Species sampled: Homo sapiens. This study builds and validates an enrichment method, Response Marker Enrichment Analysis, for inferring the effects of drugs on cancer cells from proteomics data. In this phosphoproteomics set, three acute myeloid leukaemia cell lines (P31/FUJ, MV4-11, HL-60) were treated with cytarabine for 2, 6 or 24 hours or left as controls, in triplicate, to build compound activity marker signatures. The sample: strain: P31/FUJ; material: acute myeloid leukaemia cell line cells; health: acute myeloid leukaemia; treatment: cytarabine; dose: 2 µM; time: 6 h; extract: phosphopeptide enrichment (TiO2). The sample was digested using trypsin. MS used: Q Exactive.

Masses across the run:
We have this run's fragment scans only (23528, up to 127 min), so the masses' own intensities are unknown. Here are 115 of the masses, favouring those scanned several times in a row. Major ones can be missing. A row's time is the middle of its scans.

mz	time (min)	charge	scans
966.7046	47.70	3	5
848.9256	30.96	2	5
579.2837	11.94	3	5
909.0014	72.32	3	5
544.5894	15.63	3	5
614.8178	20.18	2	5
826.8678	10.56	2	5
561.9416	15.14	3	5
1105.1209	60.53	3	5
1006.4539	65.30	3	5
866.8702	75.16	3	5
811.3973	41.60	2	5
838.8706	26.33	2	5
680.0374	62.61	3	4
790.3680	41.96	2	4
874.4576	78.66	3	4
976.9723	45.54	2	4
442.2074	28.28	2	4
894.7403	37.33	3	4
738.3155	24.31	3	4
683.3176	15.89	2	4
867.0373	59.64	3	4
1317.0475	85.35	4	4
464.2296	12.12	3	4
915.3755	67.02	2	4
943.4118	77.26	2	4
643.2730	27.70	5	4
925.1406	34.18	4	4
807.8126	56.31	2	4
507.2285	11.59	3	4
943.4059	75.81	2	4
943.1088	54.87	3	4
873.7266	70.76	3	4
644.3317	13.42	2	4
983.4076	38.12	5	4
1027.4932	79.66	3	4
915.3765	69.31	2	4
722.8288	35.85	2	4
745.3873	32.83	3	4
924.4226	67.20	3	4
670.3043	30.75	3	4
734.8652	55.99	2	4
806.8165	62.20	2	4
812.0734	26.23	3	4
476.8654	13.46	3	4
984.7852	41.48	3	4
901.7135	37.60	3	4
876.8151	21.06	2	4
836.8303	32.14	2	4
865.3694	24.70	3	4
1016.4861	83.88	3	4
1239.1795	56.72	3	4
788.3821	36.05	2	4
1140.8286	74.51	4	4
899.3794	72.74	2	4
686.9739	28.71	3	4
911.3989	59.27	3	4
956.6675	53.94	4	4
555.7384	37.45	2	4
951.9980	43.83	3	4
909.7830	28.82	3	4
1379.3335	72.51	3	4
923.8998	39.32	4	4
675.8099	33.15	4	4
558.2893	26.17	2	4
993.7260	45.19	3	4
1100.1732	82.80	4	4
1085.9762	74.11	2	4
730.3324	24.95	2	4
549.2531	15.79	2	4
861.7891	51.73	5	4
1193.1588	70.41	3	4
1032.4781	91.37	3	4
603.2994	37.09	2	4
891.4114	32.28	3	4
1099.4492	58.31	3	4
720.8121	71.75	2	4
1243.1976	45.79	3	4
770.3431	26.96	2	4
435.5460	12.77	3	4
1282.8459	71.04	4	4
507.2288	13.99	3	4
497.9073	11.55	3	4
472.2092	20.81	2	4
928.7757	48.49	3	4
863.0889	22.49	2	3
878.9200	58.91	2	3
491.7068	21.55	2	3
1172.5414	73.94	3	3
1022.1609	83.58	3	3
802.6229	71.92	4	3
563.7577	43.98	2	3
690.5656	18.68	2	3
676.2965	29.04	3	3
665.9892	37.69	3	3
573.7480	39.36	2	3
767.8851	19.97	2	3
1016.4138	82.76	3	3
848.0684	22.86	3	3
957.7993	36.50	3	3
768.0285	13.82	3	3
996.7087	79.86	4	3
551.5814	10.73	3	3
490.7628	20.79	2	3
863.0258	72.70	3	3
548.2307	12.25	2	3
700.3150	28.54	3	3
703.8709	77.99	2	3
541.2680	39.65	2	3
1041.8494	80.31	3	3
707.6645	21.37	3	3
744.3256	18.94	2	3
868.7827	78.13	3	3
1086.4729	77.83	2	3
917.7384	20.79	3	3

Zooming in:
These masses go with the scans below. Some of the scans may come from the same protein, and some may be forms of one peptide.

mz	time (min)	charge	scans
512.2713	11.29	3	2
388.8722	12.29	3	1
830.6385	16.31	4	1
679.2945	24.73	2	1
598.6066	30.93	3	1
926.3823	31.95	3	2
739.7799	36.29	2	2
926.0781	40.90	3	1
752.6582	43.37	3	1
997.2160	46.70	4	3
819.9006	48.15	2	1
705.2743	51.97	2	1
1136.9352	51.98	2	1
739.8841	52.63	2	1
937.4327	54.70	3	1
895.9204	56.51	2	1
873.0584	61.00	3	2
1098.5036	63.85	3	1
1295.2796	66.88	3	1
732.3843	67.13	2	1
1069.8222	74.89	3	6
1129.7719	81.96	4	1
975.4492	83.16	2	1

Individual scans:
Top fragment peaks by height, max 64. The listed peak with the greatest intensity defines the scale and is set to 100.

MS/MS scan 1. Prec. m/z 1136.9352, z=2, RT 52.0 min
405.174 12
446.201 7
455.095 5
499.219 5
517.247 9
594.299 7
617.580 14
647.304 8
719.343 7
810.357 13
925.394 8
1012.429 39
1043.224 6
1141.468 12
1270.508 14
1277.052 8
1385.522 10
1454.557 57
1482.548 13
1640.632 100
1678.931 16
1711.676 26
Sequences that fit:
1. NTFTAWS(+79.97)DEESDYEIDDR [0.99]
From: La-related protein 1 (LARP1, Q6PKG0)
Fragment ions:
405.174 12 y3
446.201 7 b4-H2O
455.095 5 ?
499.219 5 ?
517.247 9 b5-H2O
594.299 7 ?
617.580 14 ?
647.304 8 y5
719.343 7 ?
810.357 13 y6
925.394 8 y7
1012.429 39 y8
1043.224 6 ?
1141.468 12 y9
1270.508 14 y10
1277.052 8 ?
1385.522 10 y11
1454.557 57 y12-H3PO4
1482.548 13 ?
1640.632 100 y13-H3PO4
1678.931 16 ?
1711.676 26 y14-H3PO4

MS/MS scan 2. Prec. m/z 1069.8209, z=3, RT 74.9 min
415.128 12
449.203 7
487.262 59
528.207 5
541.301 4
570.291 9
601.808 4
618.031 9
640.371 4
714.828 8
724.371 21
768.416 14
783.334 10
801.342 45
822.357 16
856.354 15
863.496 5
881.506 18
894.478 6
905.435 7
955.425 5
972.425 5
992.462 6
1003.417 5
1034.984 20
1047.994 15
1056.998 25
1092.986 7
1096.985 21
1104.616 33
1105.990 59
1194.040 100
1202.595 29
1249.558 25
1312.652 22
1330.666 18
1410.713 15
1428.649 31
Sequences that fit:
1. VVLGDGVQLPPGDYSTT(+79.97)PGGTLFSTT(+79.97)PGGTR [0.40]
2. VVLGDGVQLPPGDYS(+79.97)TTPGGTLFSTT(+79.97)PGGTR [0.15]
3. VVLGDGVQLPPGDYST(+79.97)TPGGTLFSTT(+79.97)PGGTR [0.10]
4. VVLGDGVQLPPGDYSTT(+79.97)PGGTLFS(+79.97)TTPGGTR [0.10]
From: Eukaryotic translation initiation factor 4E-binding protein 1 (EIF4EBP1, Q13541), if the peptide is right
Fragment ions (first sequence):
415.128 12 ?
449.203 7 ?
487.262 59 y5
528.207 5 ?
541.301 4 b6
570.291 9 y6-H3PO4
601.808 4 ?
618.031 9 ?
640.371 4 b7
714.828 8 y14++
724.371 21 ?
768.416 14 b8
783.334 10 ?
801.342 45 ?
822.357 16 ?
856.354 15 y8
863.496 5 b9-H2O
881.506 18 b9
894.478 6 ?
905.435 7 y9-H3PO4
955.425 5 ?
972.425 5 ?
992.462 6 ?
1003.417 5 y9
1034.984 20 ?
1047.994 15 ?
1056.998 25 ?
1092.986 7 ?
1096.985 21 ?
1104.616 33 ?
1105.990 59 ?
1194.040 100 ?
1202.595 29 ?
1249.558 25 ?
1312.652 22 ?
1330.666 18 y14-H3PO4
1410.713 15 b14
1428.649 31 y14

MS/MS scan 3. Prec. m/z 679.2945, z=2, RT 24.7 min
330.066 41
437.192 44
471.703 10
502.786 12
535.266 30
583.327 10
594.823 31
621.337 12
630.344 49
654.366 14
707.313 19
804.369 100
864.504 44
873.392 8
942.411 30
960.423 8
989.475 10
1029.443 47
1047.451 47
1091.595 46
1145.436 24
Sequences that fit:
1. (+42.01)-MHSSSPSPTNDR [0.90]
From: Isoform 2 of Coenzyme Q-binding protein COQ10 homolog A, mitochondrial (COQ10A, Q96MF6-2)
Fragment ions:
330.066 41 ?
437.192 44 ?
471.703 10 ?
502.786 12 ?
535.266 30 ?
583.327 10 ?
594.823 31 ?
621.337 12 ?
630.344 49 ?
654.366 14 ?
707.313 19 ?
804.369 100 ?
864.504 44 ?
873.392 8 y8
942.411 30 y9-H2O
960.423 8 y9
989.475 10 ?
1029.443 47 y10-H2O
1047.451 47 y10
1091.595 46 ?
1145.436 24 ?

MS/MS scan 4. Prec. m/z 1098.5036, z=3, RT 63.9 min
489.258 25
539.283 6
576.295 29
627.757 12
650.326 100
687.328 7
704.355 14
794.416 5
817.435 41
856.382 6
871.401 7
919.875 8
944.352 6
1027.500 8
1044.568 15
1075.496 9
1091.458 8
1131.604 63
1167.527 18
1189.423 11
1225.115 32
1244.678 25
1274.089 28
Sequences that fit:
1. HSVTAAT(+79.97)PPPS(+79.97)PTSGESGDLLSNLLQSPSSAK [0.30]
2. HS(+79.97)VTAATPPPS(+79.97)PTSGESGDLLSNLLQSPSSAK [0.10]
3. HSVTAAT(+79.97)PPPSPTSGES(+79.97)GDLLSNLLQSPSSAK [0.05]
4. HSVTAAT(+79.97)PPPSPTS(+79.97)GESGDLLSNLLQSPSSAK [0.05]
From: Exportin-6 (XPO6, Q96QU8), if the peptide is right
Fragment ions (first sequence):
489.258 25 y5
539.283 6 ?
576.295 29 y6
627.757 12 ?
650.326 100 b7-H3PO4
687.328 7 y7-NH3
704.355 14 y7
794.416 5 ?
817.435 41 y8
856.382 6 ?
871.401 7 ?
919.875 8 b19-H3PO4++
944.352 6 ?
1027.500 8 ?
1044.568 15 y10
1075.496 9 ?
1091.458 8 ?
1131.604 63 y11
1167.527 18 y23-H2O++
1189.423 11 ?
1225.115 32 ?
1244.678 25 y12
1274.089 28 ?

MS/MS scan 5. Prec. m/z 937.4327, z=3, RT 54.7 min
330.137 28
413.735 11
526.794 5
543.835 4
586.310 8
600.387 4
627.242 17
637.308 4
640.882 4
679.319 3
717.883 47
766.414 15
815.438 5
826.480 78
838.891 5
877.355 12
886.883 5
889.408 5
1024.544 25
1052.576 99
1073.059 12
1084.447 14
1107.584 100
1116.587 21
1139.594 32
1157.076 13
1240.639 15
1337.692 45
Sequences that fit:
1. (+42.01)-ASEAPS(+79.97)PPRS(+79.97)PPPPTSPEPELAQLR [0.75]
2. (+42.01)-AS(+79.97)EAPSPPRS(+79.97)PPPPTSPEPELAQLR [0.10]
From: Angiogenic factor with G patch and FHA domains 1 (AGGF1, Q8N302)
Fragment ions (first sequence):
330.137 28 ?
413.735 11 y7++
526.794 5 y9++
543.835 4 ?
586.310 8 ?
600.387 4 y5
627.242 17 ?
637.308 4 ?
640.882 4 ?
679.319 3 ?
717.883 47 y13++
766.414 15 y14++
815.438 5 ?
826.480 78 y7
838.891 5 ?
877.355 12 ?
886.883 5 ?
889.408 5 ?
1024.544 25 y19-H3PO4++
1052.576 99 y9
1073.059 12 ?
1084.447 14 b10-H3PO4
1107.584 100 ?
1116.587 21 ?
1139.594 32 y10
1157.076 13 ?
1240.639 15 y11
1337.692 45 y12

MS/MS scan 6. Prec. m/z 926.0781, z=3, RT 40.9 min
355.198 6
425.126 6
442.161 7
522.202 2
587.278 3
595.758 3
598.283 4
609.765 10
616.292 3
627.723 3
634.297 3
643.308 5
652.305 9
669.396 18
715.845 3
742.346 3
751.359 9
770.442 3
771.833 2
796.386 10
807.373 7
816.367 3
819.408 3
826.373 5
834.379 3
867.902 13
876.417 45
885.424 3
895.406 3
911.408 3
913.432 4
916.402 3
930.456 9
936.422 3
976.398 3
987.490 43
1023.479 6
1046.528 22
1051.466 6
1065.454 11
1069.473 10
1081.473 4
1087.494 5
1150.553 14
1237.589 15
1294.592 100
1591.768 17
Sequences that fit:
1. TASISSSPS(+79.97)EGTPTVGSYGC(+57.02)TPQSLPK [0.35]
2. TASISSSPSEGT(+79.97)PTVGSYGC(+57.02)TPQSLPK [0.25]
3. TASISSS(+79.97)PSEGTPTVGSYGC(+57.02)TPQSLPK [0.15]
From: La-related protein 1 (LARP1, Q6PKG0), if the peptide is right
Fragment ions (first sequence):
355.198 6 b4-H2O
425.126 6 ?
442.161 7 ?
522.202 2 ?
587.278 3 ?
595.758 3 ?
598.283 4 ?
609.765 10 ?
616.292 3 b7-H2O
627.723 3 ?
634.297 3 b7
643.308 5 ?
652.305 9 ?
669.396 18 y6
715.845 3 ?
742.346 3 ?
751.359 9 ?
770.442 3 y7
771.833 2 ?
796.386 10 y15++
807.373 7 ?
816.367 3 ?
819.408 3 ?
826.373 5 ?
834.379 3 ?
867.902 13 ?
876.417 45 ?
885.424 3 ?
895.406 3 ?
911.408 3 ?
913.432 4 y8-NH3
916.402 3 ?
930.456 9 y8
936.422 3 ?
976.398 3 ?
987.490 43 y9
1023.479 6 ?
1046.528 22 ?
1051.466 6 ?
1065.454 11 ?
1069.473 10 ?
1081.473 4 ?
1087.494 5 b12-H3PO4
1150.553 14 y10
1237.589 15 y11
1294.592 100 y12
1591.768 17 y15

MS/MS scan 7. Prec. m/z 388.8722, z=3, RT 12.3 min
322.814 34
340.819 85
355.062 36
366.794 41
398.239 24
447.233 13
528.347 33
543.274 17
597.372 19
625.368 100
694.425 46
Sequences that fit:
1. ATVTPS(+79.97)PVKGK [0.85]
From: Nuclear ubiquitous casein and cyclin-dependent kinase substrate 1 (NUCKS1, Q9H1E3)
Fragment ions:
322.814 34 ?
340.819 85 ?
355.062 36 ?
366.794 41 ?
398.239 24 y8-H3PO4++
447.233 13 y8++
528.347 33 y5
543.274 17 ?
597.372 19 y6-H3PO4
625.368 100 ?
694.425 46 y7-H3PO4

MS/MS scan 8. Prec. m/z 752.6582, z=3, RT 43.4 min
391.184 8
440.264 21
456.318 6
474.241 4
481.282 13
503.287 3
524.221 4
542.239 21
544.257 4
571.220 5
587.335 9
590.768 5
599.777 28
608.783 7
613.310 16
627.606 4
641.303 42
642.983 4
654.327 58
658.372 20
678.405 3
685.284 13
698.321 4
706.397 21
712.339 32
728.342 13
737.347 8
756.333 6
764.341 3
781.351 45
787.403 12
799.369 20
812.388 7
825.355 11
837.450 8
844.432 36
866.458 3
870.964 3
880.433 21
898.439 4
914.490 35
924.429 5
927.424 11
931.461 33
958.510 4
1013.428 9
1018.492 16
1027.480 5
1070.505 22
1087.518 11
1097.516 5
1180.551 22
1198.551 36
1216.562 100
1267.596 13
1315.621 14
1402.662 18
Sequences that fit:
1. SPTMHQVQS(+79.97)PMLGS(+79.97)PSGNLK [0.55]
From: B-cell CLL/lymphoma 9 protein (BCL9, O00512), if the peptide is right
Fragment ions:
391.184 8 b7++
440.264 21 ?
456.318 6 ?
474.241 4 ?
481.282 13 ?
503.287 3 ?
524.221 4 ?
542.239 21 y10++
544.257 4 ?
571.220 5 ?
587.335 9 ?
590.768 5 y11++
599.777 28 ?
608.783 7 ?
613.310 16 ?
627.606 4 ?
641.303 42 ?
642.983 4 ?
654.327 58 ?
658.372 20 ?
678.405 3 ?
685.284 13 ?
698.321 4 ?
706.397 21 ?
712.339 32 ?
728.342 13 ?
737.347 8 ?
756.333 6 ?
764.341 3 b7-NH3
781.351 45 b7
787.403 12 ?
799.369 20 ?
812.388 7 ?
825.355 11 ?
837.450 8 ?
844.432 36 ?
866.458 3 ?
870.964 3 ?
880.433 21 ?
898.439 4 ?
914.490 35 ?
924.429 5 ?
927.424 11 ?
931.461 33 ?
958.510 4 ?
1013.428 9 ?
1018.492 16 ?
1027.480 5 ?
1070.505 22 ?
1087.518 11 ?
1097.516 5 ?
1180.551 22 y11
1198.551 36 ?
1216.562 100 ?
1267.596 13 ?
1315.621 14 ?
1402.662 18 ?

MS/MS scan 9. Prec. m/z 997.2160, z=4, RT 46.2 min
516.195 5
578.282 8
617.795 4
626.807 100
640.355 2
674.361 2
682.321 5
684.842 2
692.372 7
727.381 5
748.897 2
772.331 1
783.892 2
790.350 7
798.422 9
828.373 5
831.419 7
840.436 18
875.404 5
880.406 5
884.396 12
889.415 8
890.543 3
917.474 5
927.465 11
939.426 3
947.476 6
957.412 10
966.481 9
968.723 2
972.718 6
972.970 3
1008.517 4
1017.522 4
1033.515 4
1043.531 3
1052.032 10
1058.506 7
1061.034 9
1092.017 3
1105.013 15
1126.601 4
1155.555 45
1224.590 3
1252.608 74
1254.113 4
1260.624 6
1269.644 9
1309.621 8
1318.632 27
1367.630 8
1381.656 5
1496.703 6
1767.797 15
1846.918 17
Sequences that fit:
1. NS(+79.97)PVTKT(+79.97)PPRDLPTIPGVTSPSSDEPPMEASQSHLR [0.70]
2. NS(+79.97)PVT(+79.97)KTPPRDLPTIPGVTSPSSDEPPMEASQSHLR [0.15]
3. NSPVT(+79.97)KT(+79.97)PPRDLPTIPGVTSPSSDEPPMEASQSHLR [0.05]
From: Eukaryotic translation initiation factor 4E-binding protein 1 (EIF4EBP1, Q13541)
Fragment ions (first sequence):
516.195 5 PSSDE internal
578.282 8 y10++
617.795 4 y11-H2O++
626.807 100 y11++
640.355 2 y5
674.361 2 ?
682.321 5 y12-H2O++
684.842 2 b12-H3PO4++
692.372 7 ?
727.381 5 y6
748.897 2 ?
772.331 1 ?
783.892 2 b14-H3PO4++
790.350 7 b7-H3PO4
798.422 9 y7
828.373 5 ?
831.419 7 ?
840.436 18 b15-H3PO4++
875.404 5 y16-H2O++
880.406 5 b15-H2O++
884.396 12 y16++
889.415 8 b15++
890.543 3 ?
917.474 5 b17-H3PO4++
927.465 11 y8
939.426 3 ?
947.476 6 ?
957.412 10 ?
966.481 9 ?
968.723 2 ?
972.718 6 prec-H3PO4++++
972.970 3 prec-H3PO4++++ isotope
1008.517 4 ?
1017.522 4 b19-H3PO4++
1033.515 4 y29+++
1043.531 3 ?
1052.032 10 ?
1058.506 7 y9
1061.034 9 b20-H3PO4++
1092.017 3 ?
1105.013 15 y21++
1126.601 4 ?
1155.555 45 y10
1224.590 3 ?
1252.608 74 y11
1254.113 4 b24-H3PO4++
1260.624 6 y24++
1269.644 9 ?
1309.621 8 ?
1318.632 27 b25-H3PO4++
1367.630 8 b25++
1381.656 5 y12
1496.703 6 y13
1767.797 15 y16
1846.918 17 ?

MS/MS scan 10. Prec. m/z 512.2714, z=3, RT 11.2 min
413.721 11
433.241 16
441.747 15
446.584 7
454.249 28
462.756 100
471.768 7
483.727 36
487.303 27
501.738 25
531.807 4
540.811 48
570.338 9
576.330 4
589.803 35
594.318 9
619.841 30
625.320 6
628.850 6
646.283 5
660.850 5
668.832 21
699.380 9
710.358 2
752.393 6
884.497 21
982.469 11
Sequences that fit:
1. VVSAPVGKET(+79.97)PSKR [0.95]
From: Origin recognition complex subunit 2 (ORC2, Q13416)
Fragment ions:
413.721 11 ?
433.241 16 ?
441.747 15 ?
446.584 7 ?
454.249 28 ?
462.756 100 ?
471.768 7 ?
483.727 36 ?
487.303 27 y4
501.738 25 ?
531.807 4 ?
540.811 48 y10-H3PO4++
570.338 9 y5-H3PO4
576.330 4 y11-H3PO4++
589.803 35 y10++
594.318 9 ?
619.841 30 y12-H3PO4++
625.320 6 y11++
628.850 6 ?
646.283 5 ?
660.850 5 ?
668.832 21 y12++
699.380 9 y6-H3PO4
710.358 2 ?
752.393 6 ?
884.497 21 y8-H3PO4
982.469 11 y8

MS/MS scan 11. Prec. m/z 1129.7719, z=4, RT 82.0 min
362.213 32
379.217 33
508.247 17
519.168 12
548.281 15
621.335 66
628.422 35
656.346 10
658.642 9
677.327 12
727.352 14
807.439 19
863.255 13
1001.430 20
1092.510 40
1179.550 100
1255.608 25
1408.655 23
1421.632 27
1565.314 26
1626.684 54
Sequences that fit: unknown

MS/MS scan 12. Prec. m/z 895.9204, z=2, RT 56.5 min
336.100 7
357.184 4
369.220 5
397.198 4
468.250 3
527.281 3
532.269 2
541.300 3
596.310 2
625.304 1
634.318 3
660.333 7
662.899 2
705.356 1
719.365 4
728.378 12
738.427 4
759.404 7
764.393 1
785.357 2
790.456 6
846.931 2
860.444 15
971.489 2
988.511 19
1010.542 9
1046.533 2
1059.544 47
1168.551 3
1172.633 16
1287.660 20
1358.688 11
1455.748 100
Sequences that fit:
1. S(+79.97)PAPADIAQTVQEDLR [0.99]
From: Ras GTPase-activating protein-binding protein 1 (G3BP1, Q13283)
Fragment ions:
336.100 7 b3
357.184 4 ?
369.220 5 ?
397.198 4 ?
468.250 3 PADIA internal
527.281 3 ?
532.269 2 y4
541.300 3 ?
596.310 2 PADIAQ internal
625.304 1 ?
634.318 3 b7-H3PO4
660.333 7 y5
662.899 2 ?
705.356 1 b8-H3PO4
719.365 4 y13-H2O++
728.378 12 y13++
738.427 4 ?
759.404 7 y6
764.393 1 ?
785.357 2 ?
790.456 6 ?
846.931 2 prec-H3PO4++
860.444 15 y7
971.489 2 y8-NH3
988.511 19 y8
1010.542 9 ?
1046.533 2 ?
1059.544 47 y9
1168.551 3 ?
1172.633 16 y10
1287.660 20 y11
1358.688 11 y12
1455.748 100 y13

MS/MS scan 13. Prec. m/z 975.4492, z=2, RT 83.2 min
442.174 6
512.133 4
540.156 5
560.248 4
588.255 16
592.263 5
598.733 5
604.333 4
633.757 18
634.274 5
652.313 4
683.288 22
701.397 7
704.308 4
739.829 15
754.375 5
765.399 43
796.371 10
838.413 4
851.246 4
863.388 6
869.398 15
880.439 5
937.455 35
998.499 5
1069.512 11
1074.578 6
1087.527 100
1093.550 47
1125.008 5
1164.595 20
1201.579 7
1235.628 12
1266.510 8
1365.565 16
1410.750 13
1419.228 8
Sequences that fit:
1. M(+15.99)GS(+79.97)PAPLLPGDLLGGGSDSI [0.60]
From: Trinucleotide repeat-containing gene 6B protein (TNRC6B, Q9UPQ9), if the peptide is right
Fragment ions:
442.174 6 b5-H3PO4
512.133 4 ?
540.156 5 b5
560.248 4 ?
588.255 16 ?
592.263 5 y7
598.733 5 ?
604.333 4 ?
633.757 18 ?
634.274 5 ?
652.313 4 b7-H3PO4
683.288 22 ?
701.397 7 ?
704.308 4 ?
739.829 15 ?
754.375 5 ?
765.399 43 b8-H3PO4
796.371 10 ?
838.413 4 ?
851.246 4 ?
863.388 6 b8
869.398 15 ?
880.439 5 ?
937.455 35 ?
998.499 5 ?
1069.512 11 y12-H2O
1074.578 6 ?
1087.527 100 y12
1093.550 47 ?
1125.008 5 ?
1164.595 20 ?
1201.579 7 ?
1235.628 12 ?
1266.510 8 ?
1365.565 16 ?
1410.750 13 y15
1419.228 8 ?

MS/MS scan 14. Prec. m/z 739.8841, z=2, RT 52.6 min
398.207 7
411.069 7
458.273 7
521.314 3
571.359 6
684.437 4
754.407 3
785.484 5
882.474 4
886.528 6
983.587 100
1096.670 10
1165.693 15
Sequences that fit:
1. SQS(+79.97)LPTTLLSPVR [0.75]
2. S(+79.97)QSLPTTLLSPVR [0.20]
From: Protein ITPRID2 (ITPRID2, P28290)
Fragment ions (first sequence):
398.207 7 b4-H3PO4
411.069 7 ?
458.273 7 y4
521.314 3 ?
571.359 6 y5
684.437 4 y6
754.407 3 ?
785.484 5 y7
882.474 4 ?
886.528 6 y8
983.587 100 y9
1096.670 10 y10
1165.693 15 y11-H3PO4

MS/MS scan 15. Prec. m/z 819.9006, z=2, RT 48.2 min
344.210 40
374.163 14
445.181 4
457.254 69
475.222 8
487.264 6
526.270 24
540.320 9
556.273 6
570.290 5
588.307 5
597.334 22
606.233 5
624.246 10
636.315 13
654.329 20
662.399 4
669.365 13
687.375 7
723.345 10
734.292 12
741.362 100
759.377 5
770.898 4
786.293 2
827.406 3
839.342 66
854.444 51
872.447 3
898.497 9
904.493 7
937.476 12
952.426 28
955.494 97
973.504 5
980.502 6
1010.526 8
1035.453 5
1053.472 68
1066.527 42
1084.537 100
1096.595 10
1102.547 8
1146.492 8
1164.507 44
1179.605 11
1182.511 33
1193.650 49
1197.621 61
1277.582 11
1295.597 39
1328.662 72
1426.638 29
Sequences that fit: none found

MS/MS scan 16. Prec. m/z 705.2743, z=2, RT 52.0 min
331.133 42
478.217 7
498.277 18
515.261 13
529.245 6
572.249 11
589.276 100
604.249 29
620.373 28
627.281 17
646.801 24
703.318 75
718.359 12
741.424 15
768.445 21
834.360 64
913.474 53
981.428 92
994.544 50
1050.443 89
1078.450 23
Sequences that fit:
1. NFS(+79.97)FMNPGMER [0.99]
From: Protein kinase C theta type (PRKCQ, Q04759)
Fragment ions:
331.133 42 ?
478.217 7 b4-H3PO4
498.277 18 ?
515.261 13 ?
529.245 6 ?
572.249 11 y5-NH3
589.276 100 y5
604.249 29 ?
620.373 28 ?
627.281 17 ?
646.801 24 ?
703.318 75 y6
718.359 12 ?
741.424 15 ?
768.445 21 ?
834.360 64 y7
913.474 53 ?
981.428 92 y8
994.544 50 ?
1050.443 89 y9-H3PO4
1078.450 23 ?

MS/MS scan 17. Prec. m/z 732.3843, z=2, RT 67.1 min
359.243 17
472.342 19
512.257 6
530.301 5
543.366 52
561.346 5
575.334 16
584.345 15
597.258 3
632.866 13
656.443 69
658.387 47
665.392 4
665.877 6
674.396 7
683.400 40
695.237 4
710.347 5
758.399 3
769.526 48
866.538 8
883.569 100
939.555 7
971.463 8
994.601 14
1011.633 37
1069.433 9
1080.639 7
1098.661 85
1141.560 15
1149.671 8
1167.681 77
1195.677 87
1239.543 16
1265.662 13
Sequences that fit:
1. TPS(+79.97)SQNLLALLAR [0.80]
2. TPSS(+79.97)QNLLALLAR [0.20]
From: Serine/threonine-protein kinase ULK1 (ULK1, O75385)
Fragment ions (first sequence):
359.243 17 y3
472.342 19 ?
512.257 6 ?
530.301 5 ?
543.366 52 y5
561.346 5 ?
575.334 16 ?
584.345 15 y11-H3PO4++
597.258 3 b6-H3PO4
632.866 13 y12-H3PO4++
656.443 69 y6
658.387 47 ?
665.392 4 ?
665.877 6 ?
674.396 7 ?
683.400 40 prec-H3PO4++
695.237 4 b6
710.347 5 b7-H3PO4
758.399 3 ?
769.526 48 y7
866.538 8 y8-NH3
883.569 100 y8
939.555 7 ?
971.463 8 ?
994.601 14 y9-NH3
1011.633 37 y9
1069.433 9 ?
1080.639 7 y10-H2O
1098.661 85 y10
1141.560 15 ?
1149.671 8 ?
1167.681 77 y11-H3PO4
1195.677 87 ?
1239.543 16 ?
1265.662 13 y11

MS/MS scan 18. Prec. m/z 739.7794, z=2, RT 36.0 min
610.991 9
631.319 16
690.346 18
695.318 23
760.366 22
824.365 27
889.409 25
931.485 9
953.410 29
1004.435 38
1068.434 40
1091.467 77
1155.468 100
Sequences that fit:
1. GS(+79.97)VSDEEMM(+15.99)ELR [0.45]
2. GS(+79.97)VSDEEM(+15.99)MELR [0.45]
From: Plastin-2 (LCP1, P13796)
Fragment ions (first sequence):
610.991 9 ?
631.319 16 y5-CH4SO
690.346 18 ?
695.318 23 y5
760.366 22 y6-CH4SO
824.365 27 y6
889.409 25 y7-CH4SO
931.485 9 ?
953.410 29 y7
1004.435 38 y8-CH4SO
1068.434 40 y8
1091.467 77 y9-CH4SO
1155.468 100 y9

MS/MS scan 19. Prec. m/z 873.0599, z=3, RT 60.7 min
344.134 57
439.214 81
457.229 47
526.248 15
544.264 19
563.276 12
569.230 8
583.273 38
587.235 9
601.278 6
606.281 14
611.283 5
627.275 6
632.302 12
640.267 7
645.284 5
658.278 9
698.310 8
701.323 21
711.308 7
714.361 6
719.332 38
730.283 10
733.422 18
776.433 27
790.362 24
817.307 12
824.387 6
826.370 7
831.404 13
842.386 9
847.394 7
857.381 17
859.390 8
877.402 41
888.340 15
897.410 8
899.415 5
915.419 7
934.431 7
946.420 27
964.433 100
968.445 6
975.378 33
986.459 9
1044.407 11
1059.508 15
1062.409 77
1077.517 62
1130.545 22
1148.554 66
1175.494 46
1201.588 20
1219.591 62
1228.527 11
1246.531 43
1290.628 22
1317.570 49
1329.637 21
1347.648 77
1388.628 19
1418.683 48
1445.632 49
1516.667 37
Sequences that fit:
1. (+42.01)-AETLSGLGDSGAAGAAALSSASS(+79.97)ETGTR [0.90]
From: Scaffold attachment factor B1 (SAFB, Q15424)
Fragment ions:
344.134 57 ?
439.214 81 b4-H2O
457.229 47 b4
526.248 15 b5-H2O
544.264 19 b5
563.276 12 y5
569.230 8 ?
583.273 38 b6-H2O
587.235 9 ?
601.278 6 b6
606.281 14 ?
611.283 5 ?
627.275 6 ?
632.302 12 y6-H3PO4
640.267 7 ?
645.284 5 ?
658.278 9 ?
698.310 8 ?
701.323 21 ?
711.308 7 ?
714.361 6 b7
719.332 38 y7-H3PO4
730.283 10 y6
733.422 18 ?
776.433 27 ?
790.362 24 y8-H3PO4
817.307 12 y7
824.387 6 ?
826.370 7 ?
831.404 13 ?
842.386 9 ?
847.394 7 ?
857.381 17 y19-H2O++
859.390 8 ?
877.402 41 y9-H3PO4
888.340 15 y8
897.410 8 ?
899.415 5 ?
915.419 7 ?
934.431 7 ?
946.420 27 ?
964.433 100 y10-H3PO4
968.445 6 ?
975.378 33 y9
986.459 9 ?
1044.407 11 y10-H2O
1059.508 15 ?
1062.409 77 y10
1077.517 62 y11-H3PO4
1130.545 22 ?
1148.554 66 y12-H3PO4
1175.494 46 y11
1201.588 20 ?
1219.591 62 y13-H3PO4
1228.527 11 y12-H2O
1246.531 43 y12
1290.628 22 y14-H3PO4
1317.570 49 y13
1329.637 21 ?
1347.648 77 y15-H3PO4
1388.628 19 y14
1418.683 48 y16-H3PO4
1445.632 49 y15
1516.667 37 y16

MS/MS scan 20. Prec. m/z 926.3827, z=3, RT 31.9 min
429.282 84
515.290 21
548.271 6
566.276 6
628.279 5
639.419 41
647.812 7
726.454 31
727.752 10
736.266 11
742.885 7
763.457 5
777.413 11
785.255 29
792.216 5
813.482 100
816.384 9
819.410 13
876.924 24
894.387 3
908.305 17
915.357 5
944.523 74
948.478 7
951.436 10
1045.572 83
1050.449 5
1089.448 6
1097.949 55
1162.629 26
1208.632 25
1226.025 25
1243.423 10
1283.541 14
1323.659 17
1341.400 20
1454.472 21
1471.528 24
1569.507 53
Sequences that fit:
1. LDSSEMDHS(+79.97)ENEDYTMSSPLPGKK [0.80]
2. LDSS(+79.97)EMDHSENEDYTMSSPLPGKK [0.10]
3. LDS(+79.97)SEMDHSENEDYTMSSPLPGKK [0.05]
From: Sister chromatid cohesion protein PDS5 homolog B (PDS5B, Q9NTI5)
Fragment ions (first sequence):
429.282 84 y4
515.290 21 ?
548.271 6 ?
566.276 6 ?
628.279 5 ?
639.419 41 y6
647.812 7 ?
726.454 31 y7
727.752 10 ?
736.266 11 b13-H3PO4++
742.885 7 ?
763.457 5 ?
777.413 11 ?
785.255 29 b13++
792.216 5 ?
813.482 100 y8
816.384 9 ?
819.410 13 ?
876.924 24 ?
894.387 3 ?
908.305 17 b15-H2O++
915.357 5 b8
944.523 74 y9
948.478 7 ?
951.436 10 y17-H3PO4++
1045.572 83 y10
1050.449 5 ?
1089.448 6 ?
1097.949 55 ?
1162.629 26 ?
1208.632 25 y11
1226.025 25 y22-H3PO4++
1243.423 10 ?
1283.541 14 y23-H3PO4++
1323.659 17 y12
1341.400 20 ?
1454.472 21 b12
1471.528 24 b13-H3PO4
1569.507 53 b13

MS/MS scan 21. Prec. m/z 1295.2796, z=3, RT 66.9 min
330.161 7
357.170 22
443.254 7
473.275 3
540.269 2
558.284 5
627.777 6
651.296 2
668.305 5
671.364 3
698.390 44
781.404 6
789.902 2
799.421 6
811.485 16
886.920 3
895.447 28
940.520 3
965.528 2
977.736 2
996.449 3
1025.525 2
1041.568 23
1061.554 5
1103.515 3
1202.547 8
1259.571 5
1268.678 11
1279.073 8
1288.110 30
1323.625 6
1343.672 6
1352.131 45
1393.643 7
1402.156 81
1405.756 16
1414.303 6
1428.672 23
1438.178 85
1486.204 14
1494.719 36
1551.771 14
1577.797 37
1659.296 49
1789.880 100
Sequences that fit:
1. LQDISELLATGAGLS(+79.97)ESEAEPDGDHNITELPQAVAGR [0.65]
2. LQDISELLATGAGLSES(+79.97)EAEPDGDHNITELPQAVAGR [0.15]
3. LQDISELLAT(+79.97)GAGLSESEAEPDGDHNITELPQAVAGR [0.05]
From: Suppressor of SWI4 1 homolog (PPAN, Q9NQ55)
Fragment ions (first sequence):
330.161 7 ?
357.170 22 b3
443.254 7 ?
473.275 3 y5
540.269 2 b5-NH3
558.284 5 ?
627.777 6 ?
651.296 2 ?
668.305 5 ?
671.364 3 ?
698.390 44 y7
781.404 6 b7-H2O
789.902 2 ?
799.421 6 b7
811.485 16 y8
886.920 3 y17-NH3++
895.447 28 y17++
940.520 3 y9
965.528 2 b9-H2O
977.736 2 ?
996.449 3 ?
1025.525 2 ?
1041.568 23 y10
1061.554 5 ?
1103.515 3 y21++
1202.547 8 y23-H3PO4++
1259.571 5 b25-H3PO4++
1268.678 11 y12
1279.073 8 ?
1288.110 30 ?
1323.625 6 ?
1343.672 6 ?
1352.131 45 ?
1393.643 7 ?
1402.156 81 y28-H3PO4++
1405.756 16 y13
1414.303 6 ?
1428.672 23 ?
1438.178 85 ?
1486.204 14 ?
1494.719 36 ?
1551.771 14 ?
1577.797 37 y15
1659.296 49 ?
1789.880 100 y17

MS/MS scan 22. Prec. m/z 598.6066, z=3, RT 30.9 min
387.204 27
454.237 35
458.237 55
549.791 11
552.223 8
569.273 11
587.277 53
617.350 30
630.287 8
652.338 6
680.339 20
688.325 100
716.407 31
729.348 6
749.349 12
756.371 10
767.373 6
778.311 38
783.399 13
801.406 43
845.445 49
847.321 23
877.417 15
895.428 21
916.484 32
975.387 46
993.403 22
Sequences that fit:
1. DRLS(+79.97)PESQLTEAPDR [0.99]
From: Zinc finger protein Gfi-1 (GFI1, Q99684)
Fragment ions:
387.204 27 y3
454.237 35 b4-H3PO4
458.237 55 y4
549.791 11 ?
552.223 8 b4
569.273 11 y5-H2O
587.277 53 y5
617.350 30 ?
630.287 8 ?
652.338 6 ?
680.339 20 b6-H3PO4
688.325 100 y6
716.407 31 ?
729.348 6 ?
749.349 12 ?
756.371 10 ?
767.373 6 b7-H3PO4
778.311 38 b6
783.399 13 y7-H2O
801.406 43 y7
845.445 49 ?
847.321 23 b7-H2O
877.417 15 ?
895.428 21 b8-H3PO4
916.484 32 ?
975.387 46 b8-H2O
993.403 22 b8

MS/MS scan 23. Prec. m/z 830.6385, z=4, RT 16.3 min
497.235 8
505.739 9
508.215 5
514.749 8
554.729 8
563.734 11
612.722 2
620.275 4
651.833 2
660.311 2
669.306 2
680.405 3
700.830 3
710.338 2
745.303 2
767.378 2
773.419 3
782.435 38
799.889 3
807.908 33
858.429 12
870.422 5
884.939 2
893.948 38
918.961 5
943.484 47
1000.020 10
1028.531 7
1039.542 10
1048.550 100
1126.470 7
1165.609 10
Sequences that fit:
1. GSAS(+79.97)PHKSS(+79.97)PQPLVATPSQHHQQQQQQIK [0.50]
2. GS(+79.97)ASPHKSS(+79.97)PQPLVATPSQHHQQQQQQIK [0.15]
3. GSAS(+79.97)PHKS(+79.97)SPQPLVATPSQHHQQQQQQIK [0.10]
From: CXXC-type zinc finger protein 1 (CXXC1, Q9P0U4), if the peptide is right
Fragment ions (first sequence):
497.235 8 ?
505.739 9 ?
508.215 5 ?
514.749 8 ?
554.729 8 ?
563.734 11 b11-H3PO4++
612.722 2 b11++
620.275 4 ?
651.833 2 y10++
660.311 2 ?
669.306 2 ?
680.405 3 ?
700.830 3 ?
710.338 2 ?
745.303 2 b7
767.378 2 ?
773.419 3 ?
782.435 38 ?
799.889 3 ?
807.908 33 y13++
858.429 12 y14++
870.422 5 ?
884.939 2 y15-H2O++
893.948 38 y15++
918.961 5 ?
943.484 47 y16++
1000.020 10 y17++
1028.531 7 y8
1039.542 10 y18-H2O++
1048.550 100 y18++
1126.470 7 b11-H3PO4
1165.609 10 y9

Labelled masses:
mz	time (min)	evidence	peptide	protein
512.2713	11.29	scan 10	VVSAPVGKET(+79.97)PSKR	ORC2
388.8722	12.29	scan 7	ATVTPS(+79.97)PVKGK	NUCKS1
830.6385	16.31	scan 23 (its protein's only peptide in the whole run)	GSAS(+79.97)PHKSS(+79.97)PQPLVATPSQHHQQQQQQIK (uncertain)	CXXC1, if the peptide is right (rests on one peptide)
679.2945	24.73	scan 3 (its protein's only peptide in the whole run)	(+42.01)-MHSSSPSPTNDR	COQ10A (rests on one peptide)
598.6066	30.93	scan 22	DRLS(+79.97)PESQLTEAPDR	GFI1
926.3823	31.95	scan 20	LDSSEMDHS(+79.97)ENEDYTMSSPLPGKK (site uncertain)	PDS5B
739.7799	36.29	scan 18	GS(+79.97)VSDEEMM(+15.99)ELR (site uncertain)	LCP1
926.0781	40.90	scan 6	TASISSSPS(+79.97)EGTPTVGSYGC(+57.02)TPQSLPK (only a guess)	LARP1, if the peptide is right
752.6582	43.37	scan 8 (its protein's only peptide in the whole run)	SPTMHQVQS(+79.97)PMLGS(+79.97)PSGNLK (uncertain)	BCL9, if the peptide is right (rests on one peptide)
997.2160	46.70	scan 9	NS(+79.97)PVTKT(+79.97)PPRDLPTIPGVTSPSSDEPPMEASQSHLR (site uncertain)	EIF4EBP1
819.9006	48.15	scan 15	unknown	-
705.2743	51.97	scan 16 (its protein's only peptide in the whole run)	NFS(+79.97)FMNPGMER	PRKCQ (rests on one peptide)
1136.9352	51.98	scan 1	NTFTAWS(+79.97)DEESDYEIDDR	LARP1
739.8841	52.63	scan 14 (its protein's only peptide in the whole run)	SQS(+79.97)LPTTLLSPVR (site uncertain)	ITPRID2 (rests on one peptide)
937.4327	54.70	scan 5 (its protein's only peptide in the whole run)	(+42.01)-ASEAPS(+79.97)PPRS(+79.97)PPPPTSPEPELAQLR (site uncertain)	AGGF1 (rests on one peptide)
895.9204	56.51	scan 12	S(+79.97)PAPADIAQTVQEDLR	G3BP1
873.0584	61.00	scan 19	(+42.01)-AETLSGLGDSGAAGAAALSSASS(+79.97)ETGTR	SAFB
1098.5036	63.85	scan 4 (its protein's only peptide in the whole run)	HSVTAAT(+79.97)PPPS(+79.97)PTSGESGDLLSNLLQSPSSAK (only a guess)	XPO6, if the peptide is right (rests on one peptide)
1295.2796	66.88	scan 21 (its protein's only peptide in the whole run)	LQDISELLATGAGLS(+79.97)ESEAEPDGDHNITELPQAVAGR (site uncertain)	PPAN (rests on one peptide)
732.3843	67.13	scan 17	TPS(+79.97)SQNLLALLAR (site uncertain)	ULK1
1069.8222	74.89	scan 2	VVLGDGVQLPPGDYSTT(+79.97)PGGTLFSTT(+79.97)PGGTR (only a guess)	EIF4EBP1, if the peptide is right
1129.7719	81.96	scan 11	unknown	-
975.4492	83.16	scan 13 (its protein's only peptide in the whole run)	M(+15.99)GS(+79.97)PAPLLPGDLLGGGSDSI (uncertain)	TNRC6B, if the peptide is right (rests on one peptide)